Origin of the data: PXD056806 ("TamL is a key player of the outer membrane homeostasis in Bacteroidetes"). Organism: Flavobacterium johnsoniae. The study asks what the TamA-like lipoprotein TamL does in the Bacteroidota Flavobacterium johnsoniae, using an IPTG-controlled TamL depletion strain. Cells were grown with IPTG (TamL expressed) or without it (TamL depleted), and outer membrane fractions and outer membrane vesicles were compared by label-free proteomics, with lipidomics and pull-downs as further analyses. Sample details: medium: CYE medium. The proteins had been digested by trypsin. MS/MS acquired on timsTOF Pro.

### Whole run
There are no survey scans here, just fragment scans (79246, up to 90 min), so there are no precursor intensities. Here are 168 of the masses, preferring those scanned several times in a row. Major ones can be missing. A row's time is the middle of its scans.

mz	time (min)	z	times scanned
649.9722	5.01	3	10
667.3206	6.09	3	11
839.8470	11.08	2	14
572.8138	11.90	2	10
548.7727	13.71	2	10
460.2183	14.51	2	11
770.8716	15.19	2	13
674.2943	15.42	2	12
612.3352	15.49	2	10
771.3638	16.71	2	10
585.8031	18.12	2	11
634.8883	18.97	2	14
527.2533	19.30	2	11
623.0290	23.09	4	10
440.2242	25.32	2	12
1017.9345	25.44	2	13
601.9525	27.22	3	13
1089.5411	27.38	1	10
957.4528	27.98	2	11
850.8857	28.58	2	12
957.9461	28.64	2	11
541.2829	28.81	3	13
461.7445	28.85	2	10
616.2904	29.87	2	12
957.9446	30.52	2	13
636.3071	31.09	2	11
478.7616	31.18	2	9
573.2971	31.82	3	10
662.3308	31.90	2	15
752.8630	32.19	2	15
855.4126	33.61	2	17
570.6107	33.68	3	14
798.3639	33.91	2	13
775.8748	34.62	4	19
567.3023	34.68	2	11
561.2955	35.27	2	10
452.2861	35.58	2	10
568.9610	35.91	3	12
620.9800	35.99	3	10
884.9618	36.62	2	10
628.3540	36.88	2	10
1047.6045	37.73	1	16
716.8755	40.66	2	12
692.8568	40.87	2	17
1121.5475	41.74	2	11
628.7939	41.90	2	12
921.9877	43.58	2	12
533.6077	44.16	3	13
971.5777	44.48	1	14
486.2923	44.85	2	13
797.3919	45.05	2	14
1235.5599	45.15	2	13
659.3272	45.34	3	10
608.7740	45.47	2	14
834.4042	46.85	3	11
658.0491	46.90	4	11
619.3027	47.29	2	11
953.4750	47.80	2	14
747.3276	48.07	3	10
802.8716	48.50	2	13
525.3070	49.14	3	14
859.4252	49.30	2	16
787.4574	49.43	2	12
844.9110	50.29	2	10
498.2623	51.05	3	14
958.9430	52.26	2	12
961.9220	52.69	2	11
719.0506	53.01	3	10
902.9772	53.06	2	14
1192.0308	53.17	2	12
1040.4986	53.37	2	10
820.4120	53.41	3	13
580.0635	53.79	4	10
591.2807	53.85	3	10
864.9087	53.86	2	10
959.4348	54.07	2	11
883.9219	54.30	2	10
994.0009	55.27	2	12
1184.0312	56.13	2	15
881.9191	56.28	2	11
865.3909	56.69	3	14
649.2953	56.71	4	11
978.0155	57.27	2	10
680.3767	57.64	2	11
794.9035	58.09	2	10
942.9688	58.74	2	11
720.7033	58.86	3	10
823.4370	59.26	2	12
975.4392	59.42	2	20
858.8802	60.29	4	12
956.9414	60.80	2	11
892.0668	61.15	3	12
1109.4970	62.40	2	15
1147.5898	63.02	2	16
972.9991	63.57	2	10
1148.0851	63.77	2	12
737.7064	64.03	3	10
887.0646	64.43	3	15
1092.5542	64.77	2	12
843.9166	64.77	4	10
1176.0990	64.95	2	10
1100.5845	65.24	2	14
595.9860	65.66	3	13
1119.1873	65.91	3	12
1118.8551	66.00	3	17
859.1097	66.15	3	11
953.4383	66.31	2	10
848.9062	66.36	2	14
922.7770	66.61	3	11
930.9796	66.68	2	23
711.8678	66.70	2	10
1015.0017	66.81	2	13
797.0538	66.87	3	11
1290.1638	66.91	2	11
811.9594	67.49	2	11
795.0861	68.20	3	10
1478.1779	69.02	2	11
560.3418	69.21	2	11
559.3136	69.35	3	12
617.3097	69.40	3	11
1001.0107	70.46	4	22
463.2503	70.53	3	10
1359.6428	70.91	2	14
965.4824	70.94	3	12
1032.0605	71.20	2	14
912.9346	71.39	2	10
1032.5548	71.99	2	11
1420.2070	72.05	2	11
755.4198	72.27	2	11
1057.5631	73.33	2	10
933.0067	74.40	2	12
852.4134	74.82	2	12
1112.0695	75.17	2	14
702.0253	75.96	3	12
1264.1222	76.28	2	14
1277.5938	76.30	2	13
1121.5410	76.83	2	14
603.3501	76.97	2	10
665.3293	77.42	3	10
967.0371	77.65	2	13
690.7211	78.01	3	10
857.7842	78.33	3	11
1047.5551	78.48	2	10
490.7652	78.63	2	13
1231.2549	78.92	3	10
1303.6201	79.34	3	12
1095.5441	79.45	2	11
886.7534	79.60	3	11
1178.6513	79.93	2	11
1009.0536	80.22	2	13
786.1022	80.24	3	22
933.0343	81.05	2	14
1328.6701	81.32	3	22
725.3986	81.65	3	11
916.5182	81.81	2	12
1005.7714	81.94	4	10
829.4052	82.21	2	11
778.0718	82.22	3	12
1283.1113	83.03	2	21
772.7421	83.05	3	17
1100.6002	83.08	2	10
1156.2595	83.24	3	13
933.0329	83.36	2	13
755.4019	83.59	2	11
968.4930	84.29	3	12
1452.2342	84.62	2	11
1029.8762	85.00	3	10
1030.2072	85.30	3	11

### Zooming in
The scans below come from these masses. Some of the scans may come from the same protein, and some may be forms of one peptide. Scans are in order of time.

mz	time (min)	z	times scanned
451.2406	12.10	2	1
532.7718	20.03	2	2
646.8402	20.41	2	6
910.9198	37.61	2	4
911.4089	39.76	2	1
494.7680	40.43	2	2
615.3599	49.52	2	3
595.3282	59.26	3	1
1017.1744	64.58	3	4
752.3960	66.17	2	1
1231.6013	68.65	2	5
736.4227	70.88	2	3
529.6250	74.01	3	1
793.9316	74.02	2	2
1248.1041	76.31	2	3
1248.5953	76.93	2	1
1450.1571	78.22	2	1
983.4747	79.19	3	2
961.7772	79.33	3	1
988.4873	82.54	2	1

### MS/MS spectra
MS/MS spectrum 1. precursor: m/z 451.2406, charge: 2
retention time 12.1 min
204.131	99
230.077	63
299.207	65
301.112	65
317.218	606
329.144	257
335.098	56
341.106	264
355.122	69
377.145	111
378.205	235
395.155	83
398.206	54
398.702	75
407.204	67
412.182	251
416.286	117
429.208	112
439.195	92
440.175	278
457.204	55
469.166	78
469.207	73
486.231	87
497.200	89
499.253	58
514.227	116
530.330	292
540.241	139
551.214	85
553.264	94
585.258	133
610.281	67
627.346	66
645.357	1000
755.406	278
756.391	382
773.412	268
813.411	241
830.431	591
Potential peptides:
  AGQDNVLGK, 0.99
Protein: cytochrome-c oxidase (SAMN05444388_101275, A0A1M6RCL9)
Marked peaks:
m/z 204.131: y2+
m/z 230.077: int DN
m/z 299.207: y3-H2O+
m/z 301.112: int GQD
m/z 317.218: y3+
m/z 329.144: int DNV
m/z 355.122: b4-NH3+
m/z 378.205: y7-H2O++
m/z 407.204: y8-NH3++
m/z 416.286: y4+
m/z 457.204: int QDNV
m/z 469.166: b5-NH3+
m/z 530.330: y5+
m/z 585.258: b6+
m/z 627.346: y6-H2O+
m/z 645.357: y6+
m/z 755.406: y7-H2O+
m/z 756.391: y7-NH3+
m/z 773.412: y7+
m/z 813.411: y8-NH3+
m/z 830.431: y8+

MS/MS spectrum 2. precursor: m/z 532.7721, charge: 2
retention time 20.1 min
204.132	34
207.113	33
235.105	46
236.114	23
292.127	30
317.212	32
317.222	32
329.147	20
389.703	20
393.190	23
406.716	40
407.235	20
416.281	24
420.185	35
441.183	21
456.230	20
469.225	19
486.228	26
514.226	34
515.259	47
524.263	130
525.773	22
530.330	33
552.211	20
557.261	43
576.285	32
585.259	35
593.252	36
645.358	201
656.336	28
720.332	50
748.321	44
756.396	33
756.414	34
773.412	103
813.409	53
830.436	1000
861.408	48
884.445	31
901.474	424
Compared with scan 1, the neutral mass is about 163.06 Da heavier. Shared peaks include scan 1's y2+, y3+, y4+, y5+, y6+, y7+ and y8+. Shifted by that mass: scan 1's b6+ to 748.321 (b7+ here).
Potential peptides:
  YAGQDNVLGK, 0.99
Protein: cytochrome-c oxidase (SAMN05444388_101275, A0A1M6RCL9)
Marked peaks:
m/z 204.132: y2+
m/z 207.113: a2+
m/z 235.105: b2+
m/z 292.127: b3+
m/z 317.222: y3+
m/z 406.716: y8-H2O++
m/z 416.281: y4+
m/z 420.185: b4+
m/z 524.263: prec-NH3++
m/z 530.330: y5+
m/z 645.358: y6+
m/z 720.332: a7+
m/z 748.321: b7+
m/z 756.396: y7-NH3+
m/z 773.412: y7+
m/z 813.409: y8-NH3+
m/z 830.436: y8+
m/z 861.408: b8+
m/z 884.445: y9-NH3+
m/z 901.474: y9+

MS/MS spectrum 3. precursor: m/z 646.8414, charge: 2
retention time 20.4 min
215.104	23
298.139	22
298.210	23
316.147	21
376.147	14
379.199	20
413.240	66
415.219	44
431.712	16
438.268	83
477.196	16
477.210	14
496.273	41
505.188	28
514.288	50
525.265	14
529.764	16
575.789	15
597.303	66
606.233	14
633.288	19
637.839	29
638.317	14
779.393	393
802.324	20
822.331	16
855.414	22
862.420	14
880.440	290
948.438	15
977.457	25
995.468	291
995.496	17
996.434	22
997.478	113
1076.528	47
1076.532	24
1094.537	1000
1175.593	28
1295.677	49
Potential peptides:
  VVVDTPEDYKK, 0.99
Protein: cytochrome-c oxidase (SAMN05444388_101275, A0A1M6RCL9)
Marked peaks:
m/z 215.104: int VD
m/z 298.210: b3+
m/z 413.240: b4+
m/z 415.219: int VVDT
m/z 438.268: y3+
m/z 496.273: b5-H2O+
m/z 514.288: b5+
m/z 597.303: y10++
m/z 633.288: int PEDYK
m/z 637.839: prec-H2O++
m/z 779.393: y6+
m/z 855.414: b8+
m/z 880.440: y7+
m/z 977.457: y8-H2O+
m/z 995.468: y8+
m/z 1076.528: y9-H2O+
m/z 1094.537: y9+
m/z 1175.593: y10-H2O+

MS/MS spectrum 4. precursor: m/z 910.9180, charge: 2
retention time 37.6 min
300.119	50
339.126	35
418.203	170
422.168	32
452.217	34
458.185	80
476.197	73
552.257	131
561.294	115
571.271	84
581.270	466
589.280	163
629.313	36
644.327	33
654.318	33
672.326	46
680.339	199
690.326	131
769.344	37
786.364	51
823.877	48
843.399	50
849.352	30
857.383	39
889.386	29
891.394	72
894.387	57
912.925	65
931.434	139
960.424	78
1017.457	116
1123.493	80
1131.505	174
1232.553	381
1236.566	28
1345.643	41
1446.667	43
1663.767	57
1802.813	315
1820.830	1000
Potential peptides:
  GTSETLTNSSYVYDQR, 0.99
Protein: SusC-like TonB-dependent receptor (Fjoh_2431, A5FH56)
Marked peaks:
m/z 418.203: y3+
m/z 458.185: b5-H2O+
m/z 476.197: b5+
m/z 571.271: b6-H2O+
m/z 581.270: y4+
m/z 589.280: b6+
m/z 672.326: b7-H2O+
m/z 680.339: y5+
m/z 690.326: b7+
m/z 786.364: b8-H2O+
m/z 843.399: y6+
m/z 891.394: b9+
m/z 960.424: b10-H2O+
m/z 1017.457: y8+
m/z 1123.493: b11-H2O+
m/z 1131.505: y9+
m/z 1232.553: y10+
m/z 1345.643: y11+
m/z 1446.667: y12+
m/z 1820.830: prec+

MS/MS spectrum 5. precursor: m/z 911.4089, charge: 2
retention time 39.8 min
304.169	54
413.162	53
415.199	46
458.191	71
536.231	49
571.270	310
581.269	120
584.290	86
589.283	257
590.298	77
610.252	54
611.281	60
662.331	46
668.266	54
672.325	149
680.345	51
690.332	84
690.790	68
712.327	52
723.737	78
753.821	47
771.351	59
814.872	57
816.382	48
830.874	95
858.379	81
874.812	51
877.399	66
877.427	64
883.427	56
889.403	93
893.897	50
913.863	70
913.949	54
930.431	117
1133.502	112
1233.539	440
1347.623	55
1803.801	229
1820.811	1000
Compared with scan 4, the neutral mass is about 0.98 Da heavier. Shared peaks include that scan's b6+, b7+ and y4+. Shifted by that mass: that scan's y10+ to 1233.539.
Potential peptides:
  GTSETLTN[+0.9840]SSYVYDQR, 0.85
  anything else, 0.15
Protein: SusC-like TonB-dependent receptor (Fjoh_2431, A5FH56)
Marked peaks:
m/z 458.191: b5-H2O+
m/z 571.270: b6-H2O+
m/z 581.269: y4+
m/z 589.283: b6+
m/z 662.331: y5-H2O+
m/z 672.325: b7-H2O+
m/z 690.332: b7+
m/z 930.431: y7+
m/z 1233.539: y10+

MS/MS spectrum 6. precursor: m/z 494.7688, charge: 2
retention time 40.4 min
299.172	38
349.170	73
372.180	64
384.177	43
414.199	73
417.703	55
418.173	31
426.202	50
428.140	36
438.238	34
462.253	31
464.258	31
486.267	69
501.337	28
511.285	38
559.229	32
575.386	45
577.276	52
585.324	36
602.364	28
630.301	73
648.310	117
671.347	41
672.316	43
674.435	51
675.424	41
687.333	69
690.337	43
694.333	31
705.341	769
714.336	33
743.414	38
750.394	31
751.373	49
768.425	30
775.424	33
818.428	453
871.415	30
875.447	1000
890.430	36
Potential peptides:
  IGLGADLSDK, 0.99
Protein: SusC-like TonB-dependent receptor (Fjoh_2431, A5FH56)
Marked peaks:
m/z 299.172: int GLGA
m/z 349.170: y3+
m/z 462.253: y4+
m/z 577.276: y5+
m/z 630.301: y6-H2O+
m/z 648.310: y6+
m/z 687.333: y7-H2O+
m/z 705.341: y7+
m/z 818.428: y8+
m/z 875.447: y9+

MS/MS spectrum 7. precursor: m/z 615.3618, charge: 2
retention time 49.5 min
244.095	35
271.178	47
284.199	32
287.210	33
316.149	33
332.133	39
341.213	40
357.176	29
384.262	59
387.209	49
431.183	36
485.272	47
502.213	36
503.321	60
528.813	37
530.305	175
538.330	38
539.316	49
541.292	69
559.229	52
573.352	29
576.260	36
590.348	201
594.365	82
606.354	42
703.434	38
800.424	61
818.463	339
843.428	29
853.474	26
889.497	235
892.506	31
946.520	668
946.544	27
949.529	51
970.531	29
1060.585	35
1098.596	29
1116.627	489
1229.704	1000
Against scan 6, the neutral mass is about 241.19 Da heavier. Shifted by that mass: that scan's y3+ to 590.348 (y5+ here), y4+ to 703.434 (y6+ here), y5+ to 818.463 (y7+ here), y6+ to 889.497 (y8+ here), y7+ to 946.520 (y9+ here).
Potential peptides:
  IGLGADLSDKIK, 0.99
Protein: SusC-like TonB-dependent receptor (Fjoh_2431, A5FH56)
Marked peaks:
m/z 244.095: int GAD
m/z 284.199: b3+
m/z 316.149: int DLS
m/z 341.213: b4+
m/z 357.176: int LGAD
m/z 503.321: y4+
m/z 530.305: y10++
m/z 590.348: y5+
m/z 606.354: prec-H2O++
m/z 703.434: y6+
m/z 818.463: y7+
m/z 889.497: y8+
m/z 946.520: y9+
m/z 970.531: b10+
m/z 1116.627: y11+
m/z 1229.704: prec+

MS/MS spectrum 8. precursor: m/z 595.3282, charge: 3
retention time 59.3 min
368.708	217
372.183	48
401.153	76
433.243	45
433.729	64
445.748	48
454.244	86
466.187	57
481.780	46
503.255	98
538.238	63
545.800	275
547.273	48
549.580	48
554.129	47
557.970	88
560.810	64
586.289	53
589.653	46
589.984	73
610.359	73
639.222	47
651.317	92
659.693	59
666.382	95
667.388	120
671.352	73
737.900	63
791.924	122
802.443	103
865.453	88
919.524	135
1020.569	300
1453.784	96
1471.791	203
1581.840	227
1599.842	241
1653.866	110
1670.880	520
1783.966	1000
Potential peptides:
  IAQSHNITGT[-18.0106]IGTTIFK, 0.85
  anything else, 0.15
Protein: SusC-like TonB-dependent receptor (Fjoh_2431, A5FH56)
Marked peaks:
m/z 503.255: b10++
m/z 589.653: prec-NH3+++
m/z 589.984: prec-NH3+++ 13C
m/z 651.317: b6+
m/z 666.382: y6+
m/z 791.924: y15-NH3++
m/z 865.453: b8+
m/z 919.524: y9+
m/z 1020.569: y10+
m/z 1453.784: y14-H2O+
m/z 1471.791: y14+
m/z 1581.840: y15-H2O+
m/z 1599.842: y15+
m/z 1653.866: y16-NH3+
m/z 1670.880: y16+
m/z 1783.966: prec+

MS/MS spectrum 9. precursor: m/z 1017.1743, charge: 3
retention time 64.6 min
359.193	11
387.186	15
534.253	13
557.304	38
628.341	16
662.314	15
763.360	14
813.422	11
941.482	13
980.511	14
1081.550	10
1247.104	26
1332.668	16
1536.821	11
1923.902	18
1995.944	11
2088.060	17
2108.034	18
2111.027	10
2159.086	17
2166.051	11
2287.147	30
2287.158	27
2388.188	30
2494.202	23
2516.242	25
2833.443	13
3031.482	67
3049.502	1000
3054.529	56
Potential peptides:
  TDGIFQTQAEVDAHPSQVALGANAAPGDIR, 0.90
Protein: SusC-like TonB-dependent receptor (Fjoh_2431, A5FH56)
Marked peaks:
m/z 359.193: a4+
m/z 387.186: b4+
m/z 534.253: b5+
m/z 557.304: y5+
m/z 628.341: y6+
m/z 662.314: b6+
m/z 763.360: b7+
m/z 813.422: y8+
m/z 941.482: y10+
m/z 1247.104: b25++
m/z 1536.821: y16+
m/z 1995.944: b19+
m/z 2088.060: y21+
m/z 2159.086: y22+
m/z 2166.051: b21+
m/z 2287.147: y23+
m/z 2388.188: y24+
m/z 2516.242: y25+
m/z 2833.443: y28+
m/z 3049.502: prec+

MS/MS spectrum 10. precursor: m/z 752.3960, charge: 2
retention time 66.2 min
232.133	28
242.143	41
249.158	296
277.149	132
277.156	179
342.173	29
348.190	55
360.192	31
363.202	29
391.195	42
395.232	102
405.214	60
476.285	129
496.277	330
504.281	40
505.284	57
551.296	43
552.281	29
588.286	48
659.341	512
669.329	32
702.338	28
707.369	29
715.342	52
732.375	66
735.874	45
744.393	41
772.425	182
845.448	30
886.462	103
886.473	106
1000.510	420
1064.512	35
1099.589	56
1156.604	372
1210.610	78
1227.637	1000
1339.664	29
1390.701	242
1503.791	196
Potential peptides:
  LYAGVNNLYTFTK, 0.99
Protein: SusC-like TonB-dependent receptor (Fjoh_2431, A5FH56)
Marked peaks:
m/z 249.158: a2+
m/z 277.156: b2+
m/z 348.190: b3+
m/z 391.195: int NLY
m/z 395.232: y3+
m/z 405.214: b4+
m/z 476.285: a5+
m/z 496.277: y4+
m/z 504.281: b5+
m/z 659.341: y5+
m/z 715.342: b7-NH3+
m/z 732.375: b7+
m/z 772.425: y6+
m/z 845.448: b8+
m/z 886.462: y7+
m/z 1000.510: y8+
m/z 1099.589: y9+
m/z 1156.604: y10+
m/z 1210.610: y11-NH3+
m/z 1227.637: y11+
m/z 1339.664: b12-H2O+
m/z 1390.701: y12+
m/z 1503.791: prec+

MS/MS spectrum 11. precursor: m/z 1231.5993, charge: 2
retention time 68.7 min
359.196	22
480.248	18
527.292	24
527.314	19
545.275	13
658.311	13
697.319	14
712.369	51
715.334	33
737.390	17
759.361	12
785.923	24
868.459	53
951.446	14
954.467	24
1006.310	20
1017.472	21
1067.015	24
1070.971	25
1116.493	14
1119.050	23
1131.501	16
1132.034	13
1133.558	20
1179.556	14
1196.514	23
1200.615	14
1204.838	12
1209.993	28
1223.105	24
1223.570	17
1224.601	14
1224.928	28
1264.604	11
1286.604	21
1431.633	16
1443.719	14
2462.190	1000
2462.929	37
Potential peptides:
  VTEVNN[+0.9840]GTGFIEGGAFGVGQPAPSR, 0.75
  VTEVN[+0.9840]NGTGFIEGGAFGVGQPAPSR, 0.10
Same sequence; the site is what is uncertain.
Protein: SusC-like TonB-dependent receptor (Fjoh_2431, A5FH56)
Marked peaks for the first candidate:
m/z 527.292: y5+
m/z 658.311: b6+
m/z 697.319: b7-H2O+
m/z 712.369: y7+
m/z 715.334: b7+
m/z 868.459: y9+
m/z 951.446: y20-H2O++
m/z 1017.472: y21++
m/z 1067.015: y22++
m/z 1133.558: b11+
m/z 1200.615: y13+
m/z 1223.105: prec-NH3++
m/z 2462.190: prec+

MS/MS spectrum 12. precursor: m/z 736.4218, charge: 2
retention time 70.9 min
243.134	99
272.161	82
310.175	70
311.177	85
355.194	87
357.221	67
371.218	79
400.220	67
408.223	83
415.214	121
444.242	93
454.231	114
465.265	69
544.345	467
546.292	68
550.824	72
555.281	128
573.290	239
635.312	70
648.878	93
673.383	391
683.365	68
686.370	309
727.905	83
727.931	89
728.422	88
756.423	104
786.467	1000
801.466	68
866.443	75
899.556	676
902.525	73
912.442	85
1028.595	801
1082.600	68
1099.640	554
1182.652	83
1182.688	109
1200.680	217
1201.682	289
Potential peptides:
  TGLTAEIIEVQGIK, 0.99
Protein: Carboxypeptidase Q (Fjoh_3518, A5FE42)
Marked peaks:
m/z 243.134: int EI
m/z 272.161: b3+
m/z 355.194: b4-H2O+
m/z 444.242: b5+
m/z 544.345: y5+
m/z 555.281: b6-H2O+
m/z 573.290: b6+
m/z 648.878: y12-NH3++
m/z 673.383: y6+
m/z 686.370: b7+
m/z 727.905: prec-NH3++
m/z 786.467: y7+
m/z 899.556: y8+
m/z 1028.595: y9+
m/z 1082.600: y10-NH3+
m/z 1099.640: y10+
m/z 1182.688: y11-H2O+
m/z 1200.680: y11+
m/z 1201.682: y11+ 13C

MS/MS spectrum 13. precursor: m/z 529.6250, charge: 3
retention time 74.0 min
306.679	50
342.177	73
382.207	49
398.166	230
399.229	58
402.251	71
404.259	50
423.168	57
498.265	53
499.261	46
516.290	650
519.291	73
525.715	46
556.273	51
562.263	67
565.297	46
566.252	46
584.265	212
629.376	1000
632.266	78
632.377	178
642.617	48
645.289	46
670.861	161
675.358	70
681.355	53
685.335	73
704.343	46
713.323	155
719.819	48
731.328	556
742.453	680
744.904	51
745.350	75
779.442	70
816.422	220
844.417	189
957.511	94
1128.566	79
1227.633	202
Potential peptides:
  VFIVADYFIDTRK, 0.90
Protein: SusC-like TonB-dependent receptor (Fjoh_2431, A5FH56)
Marked peaks:
m/z 404.259: y3+
m/z 519.291: y4+
m/z 556.273: y9-NH3++
m/z 632.377: y5+
m/z 670.861: y11++
m/z 779.442: y6+
m/z 1128.566: y9+
m/z 1227.633: y10+
Looks chimeric with: VPGQDSFIILNNIR (3+, m/z 529.29): b4+ 382.207, y4+ 516.290, b6+ 584.265, y5+ 629.376, y6+ 742.453, b8+ 844.417

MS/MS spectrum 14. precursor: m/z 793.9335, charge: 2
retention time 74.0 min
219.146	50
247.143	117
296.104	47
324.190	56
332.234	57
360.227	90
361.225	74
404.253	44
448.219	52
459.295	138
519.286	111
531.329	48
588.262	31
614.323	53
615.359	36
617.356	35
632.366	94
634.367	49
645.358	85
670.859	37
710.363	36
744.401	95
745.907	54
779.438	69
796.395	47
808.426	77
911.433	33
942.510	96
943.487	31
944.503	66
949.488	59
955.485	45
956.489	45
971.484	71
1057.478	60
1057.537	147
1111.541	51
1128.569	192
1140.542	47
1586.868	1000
Same neutral mass as scan 13, at another charge and at about the same time. The peaks in common include scan 13's y4+, y5+, y6+, y9+ and y11++.
Potential peptides:
  VFIVADYFIDTRK, 0.99
Protein: SusC-like TonB-dependent receptor (Fjoh_2431, A5FH56)
Marked peaks:
m/z 219.146: a2+
m/z 247.143: b2+
m/z 332.234: a3+
m/z 360.227: b3+
m/z 459.295: b4+
m/z 519.286: y4+
m/z 614.323: y10++
m/z 632.366: y5+
m/z 645.358: b6+
m/z 670.859: y11++
m/z 744.401: y12++
m/z 779.438: y6+
m/z 808.426: b7+
m/z 942.510: y7+
m/z 955.485: b8+
m/z 956.489: b8+ 13C
m/z 1057.537: y8+
m/z 1111.541: y9-NH3+
m/z 1128.569: y9+

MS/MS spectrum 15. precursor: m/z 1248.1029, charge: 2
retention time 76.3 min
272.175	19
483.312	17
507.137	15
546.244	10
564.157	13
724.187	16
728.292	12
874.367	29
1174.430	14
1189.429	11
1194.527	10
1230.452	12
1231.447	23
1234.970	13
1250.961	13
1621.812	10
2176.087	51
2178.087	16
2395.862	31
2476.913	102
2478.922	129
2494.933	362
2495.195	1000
Potential peptides:
  GFDPGASNGAPIGGGIDYGFYPIPR, 0.60
  anything else, 0.40
Protein: SusC-like TonB-dependent receptor (Fjoh_2431, A5FH56), if the peptide is right
Marked peaks:
m/z 272.175: y2+
m/z 728.292: b8-H2O+
m/z 874.367: b10+
m/z 1621.812: y15+
m/z 2176.087: y22+
m/z 2495.195: prec+

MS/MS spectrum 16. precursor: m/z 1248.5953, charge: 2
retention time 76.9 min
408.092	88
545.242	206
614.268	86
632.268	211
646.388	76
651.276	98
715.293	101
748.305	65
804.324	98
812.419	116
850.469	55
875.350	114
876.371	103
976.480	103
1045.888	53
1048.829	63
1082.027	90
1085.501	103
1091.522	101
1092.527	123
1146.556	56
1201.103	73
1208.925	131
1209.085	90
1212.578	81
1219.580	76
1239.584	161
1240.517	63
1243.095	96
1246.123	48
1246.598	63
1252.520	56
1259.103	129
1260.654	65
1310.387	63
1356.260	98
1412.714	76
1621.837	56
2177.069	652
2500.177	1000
Potential peptides:
  GFDPGASN[+0.9840]GAPIGGGIDYGFYPIPR, 0.85
  anything else, 0.15
Protein: SusC-like TonB-dependent receptor (Fjoh_2431, A5FH56)
Marked peaks:
m/z 545.242: b6+
m/z 614.268: b7-H2O+
m/z 632.268: b7+
m/z 804.324: b9+
m/z 875.350: b10+
m/z 976.480: y19++
m/z 1085.501: b12+
m/z 1146.556: y23++
m/z 1239.584: prec-H2O++
m/z 1621.837: y15+
m/z 2177.069: y22+

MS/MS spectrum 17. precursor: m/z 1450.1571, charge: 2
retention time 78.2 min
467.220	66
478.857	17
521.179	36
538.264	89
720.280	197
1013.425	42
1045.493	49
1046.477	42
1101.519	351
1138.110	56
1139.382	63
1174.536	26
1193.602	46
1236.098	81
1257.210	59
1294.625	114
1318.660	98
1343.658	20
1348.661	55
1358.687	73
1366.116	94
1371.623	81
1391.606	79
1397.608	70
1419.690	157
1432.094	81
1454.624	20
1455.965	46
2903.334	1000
Potential peptides:
  AQM[+15.9949]NC[+57.0215]VPGMVTEFAFVPTYTTAEYR, 0.60
  anything else, 0.40
Protein: cytochrome-c oxidase (SAMN05444388_101275, A0A1M6RCL9), if the peptide is right
Marked peaks:
m/z 467.220: y3+
m/z 538.264: y4+
m/z 720.280: b6+
m/z 1101.519: y9+

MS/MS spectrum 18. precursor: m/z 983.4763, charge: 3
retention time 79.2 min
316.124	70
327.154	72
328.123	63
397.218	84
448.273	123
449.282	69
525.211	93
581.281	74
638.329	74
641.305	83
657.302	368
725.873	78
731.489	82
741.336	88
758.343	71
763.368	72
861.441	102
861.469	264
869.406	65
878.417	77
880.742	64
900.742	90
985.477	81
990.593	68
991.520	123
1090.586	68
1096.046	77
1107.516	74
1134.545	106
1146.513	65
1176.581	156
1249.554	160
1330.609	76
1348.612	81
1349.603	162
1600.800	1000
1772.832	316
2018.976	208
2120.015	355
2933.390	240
Potential peptides:
  EWGNGLTATGFDVPNNVWENADISLTK, 0.90
Protein: SusC-like TonB-dependent receptor (Fjoh_2431, A5FH56)
Marked peaks:
m/z 316.124: b2+
m/z 448.273: y4+
m/z 638.329: y11++
m/z 657.302: b6+
m/z 758.343: b7+
m/z 861.469: y8+
m/z 1096.046: y20++
m/z 1176.581: y10+
m/z 1249.554: b12+
m/z 1330.609: b13-H2O+
m/z 1348.612: b13+
m/z 1600.800: y14+
m/z 1772.832: b17+
m/z 2018.976: y18+
m/z 2120.015: y19+

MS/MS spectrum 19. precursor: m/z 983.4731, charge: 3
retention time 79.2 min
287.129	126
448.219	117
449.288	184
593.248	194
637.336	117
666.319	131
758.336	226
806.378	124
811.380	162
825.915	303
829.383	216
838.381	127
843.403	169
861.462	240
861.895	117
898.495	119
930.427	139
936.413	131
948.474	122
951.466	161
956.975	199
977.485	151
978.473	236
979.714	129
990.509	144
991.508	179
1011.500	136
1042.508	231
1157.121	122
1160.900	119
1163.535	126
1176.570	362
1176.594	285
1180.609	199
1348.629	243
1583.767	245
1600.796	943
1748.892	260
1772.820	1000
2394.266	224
The same precursor as scan 18 and at about the same time. The peaks in common include scan 18's b7+, b13+, b17+, y8+, y10+ and y14+.
Potential peptides:
  EWGNGLTATGFDVPNNVWENADISLTK, 0.90
Protein: SusC-like TonB-dependent receptor (Fjoh_2431, A5FH56)
Marked peaks:
m/z 758.336: b7+
m/z 811.380: b8-H2O+
m/z 829.383: b8+
m/z 861.462: y8+
m/z 930.427: b9+
m/z 977.485: prec-H2O+++
m/z 990.509: y9+
m/z 991.508: y9+ 13C
m/z 1176.594: y10+
m/z 1348.629: b13+
m/z 1583.767: y14-NH3+
m/z 1600.796: y14+
m/z 1772.820: b17+

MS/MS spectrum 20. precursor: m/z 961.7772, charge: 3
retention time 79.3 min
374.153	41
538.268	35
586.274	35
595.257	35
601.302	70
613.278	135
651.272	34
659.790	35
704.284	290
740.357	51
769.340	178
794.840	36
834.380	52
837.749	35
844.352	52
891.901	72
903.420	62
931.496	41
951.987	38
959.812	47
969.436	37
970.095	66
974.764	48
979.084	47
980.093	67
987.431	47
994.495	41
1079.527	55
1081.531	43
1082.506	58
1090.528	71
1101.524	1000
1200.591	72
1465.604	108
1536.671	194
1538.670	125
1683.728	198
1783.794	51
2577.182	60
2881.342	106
Potential peptides:
  AQMNC[+57.0215]VPGMVTEFAFVPTYTTAEYR, 0.90
Protein: cytochrome-c oxidase (SAMN05444388_101275, A0A1M6RCL9)
Marked peaks:
m/z 538.268: y4+
m/z 704.284: b6+
m/z 740.357: y6+
m/z 903.420: y7+
m/z 987.431: y8-NH3+
m/z 1081.531: y19-H2O++
m/z 1090.528: y19++
m/z 1101.524: y9+
m/z 1200.591: y10+
m/z 1465.604: b13+
m/z 1536.671: b14+
m/z 1683.728: b15+

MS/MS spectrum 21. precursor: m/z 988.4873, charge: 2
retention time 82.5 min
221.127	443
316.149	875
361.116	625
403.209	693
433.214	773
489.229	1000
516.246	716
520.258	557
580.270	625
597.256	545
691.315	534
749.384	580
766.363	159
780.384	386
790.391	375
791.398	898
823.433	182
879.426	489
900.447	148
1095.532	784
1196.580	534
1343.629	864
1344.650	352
Potential peptides:
  SLDFAVFTFASVGNDMVR, 0.90
Protein: SusC-like TonB-dependent receptor (Fjoh_2431, A5FH56)
Marked peaks:
m/z 316.149: b3+
m/z 361.116: int NDM
m/z 516.246: b5-H2O+
m/z 520.258: y4+
m/z 691.315: y6+
m/z 780.384: b7+
m/z 790.391: y7+
m/z 879.426: y16-H2O++
m/z 1095.532: y10+
m/z 1196.580: y11+
m/z 1343.629: y12+

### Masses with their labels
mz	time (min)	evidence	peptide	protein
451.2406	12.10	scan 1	AGQDNVLGK	cytochrome-c oxidase (A0A1M6RCL9)
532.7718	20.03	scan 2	YAGQDNVLGK	cytochrome-c oxidase (A0A1M6RCL9)
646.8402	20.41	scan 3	VVVDTPEDYKK	cytochrome-c oxidase (A0A1M6RCL9)
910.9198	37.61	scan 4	GTSETLTNSSYVYDQR	SusC-like TonB-dependent receptor (A5FH56)
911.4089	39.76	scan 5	GTSETLTN[+0.9840]SSYVYDQR	SusC-like TonB-dependent receptor (A5FH56)
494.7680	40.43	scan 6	IGLGADLSDK	SusC-like TonB-dependent receptor (A5FH56)
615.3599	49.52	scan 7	IGLGADLSDKIK	SusC-like TonB-dependent receptor (A5FH56)
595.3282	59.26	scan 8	IAQSHNITGT[-18.0106]IGTTIFK	SusC-like TonB-dependent receptor (A5FH56)
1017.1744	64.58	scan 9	TDGIFQTQAEVDAHPSQVALGANAAPGDIR	SusC-like TonB-dependent receptor (A5FH56)
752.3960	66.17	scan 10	LYAGVNNLYTFTK	SusC-like TonB-dependent receptor (A5FH56)
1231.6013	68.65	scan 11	VTEVNN[+0.9840]GTGFIEGGAFGVGQPAPSR (site uncertain)	SusC-like TonB-dependent receptor (A5FH56)
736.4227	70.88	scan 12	TGLTAEIIEVQGIK	Carboxypeptidase Q (A5FE42)
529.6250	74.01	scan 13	VFIVADYFIDTRK	SusC-like TonB-dependent receptor (A5FH56)
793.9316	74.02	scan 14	VFIVADYFIDTRK	SusC-like TonB-dependent receptor (A5FH56)
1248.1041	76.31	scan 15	GFDPGASNGAPIGGGIDYGFYPIPR (uncertain)	SusC-like TonB-dependent receptor (A5FH56), if the peptide is right
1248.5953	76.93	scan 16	GFDPGASN[+0.9840]GAPIGGGIDYGFYPIPR	SusC-like TonB-dependent receptor (A5FH56)
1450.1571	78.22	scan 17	AQM[+15.9949]NC[+57.0215]VPGMVTEFAFVPTYTTAEYR (uncertain)	cytochrome-c oxidase (A0A1M6RCL9), if the peptide is right
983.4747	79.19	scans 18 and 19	EWGNGLTATGFDVPNNVWENADISLTK	SusC-like TonB-dependent receptor (A5FH56)
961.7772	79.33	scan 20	AQMNC[+57.0215]VPGMVTEFAFVPTYTTAEYR	cytochrome-c oxidase (A0A1M6RCL9)
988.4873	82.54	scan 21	SLDFAVFTFASVGNDMVR	SusC-like TonB-dependent receptor (A5FH56)

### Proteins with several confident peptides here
- Scans 1, 2, 3 and 20: 4 peptides of cytochrome-c oxidase (SAMN05444388_101275, A0A1M6RCL9). These scans cover residues 182-191, 249-273 and 330-340 of its 396 residues. Scan 17 may belong here too.
- Scans 4, 5, 6, 7, 8, 9, 10, 11, 13, 14, 16, 18, 19 and 21: 11 peptides of SusC-like TonB-dependent receptor (Fjoh_2431, A5FH56). These scans cover residues 336-347, 494-553, 686-698, 762-786, 801-830, 867-884, 962-974 and 977-1001 of its 1011 residues. Scan 15 may belong here too.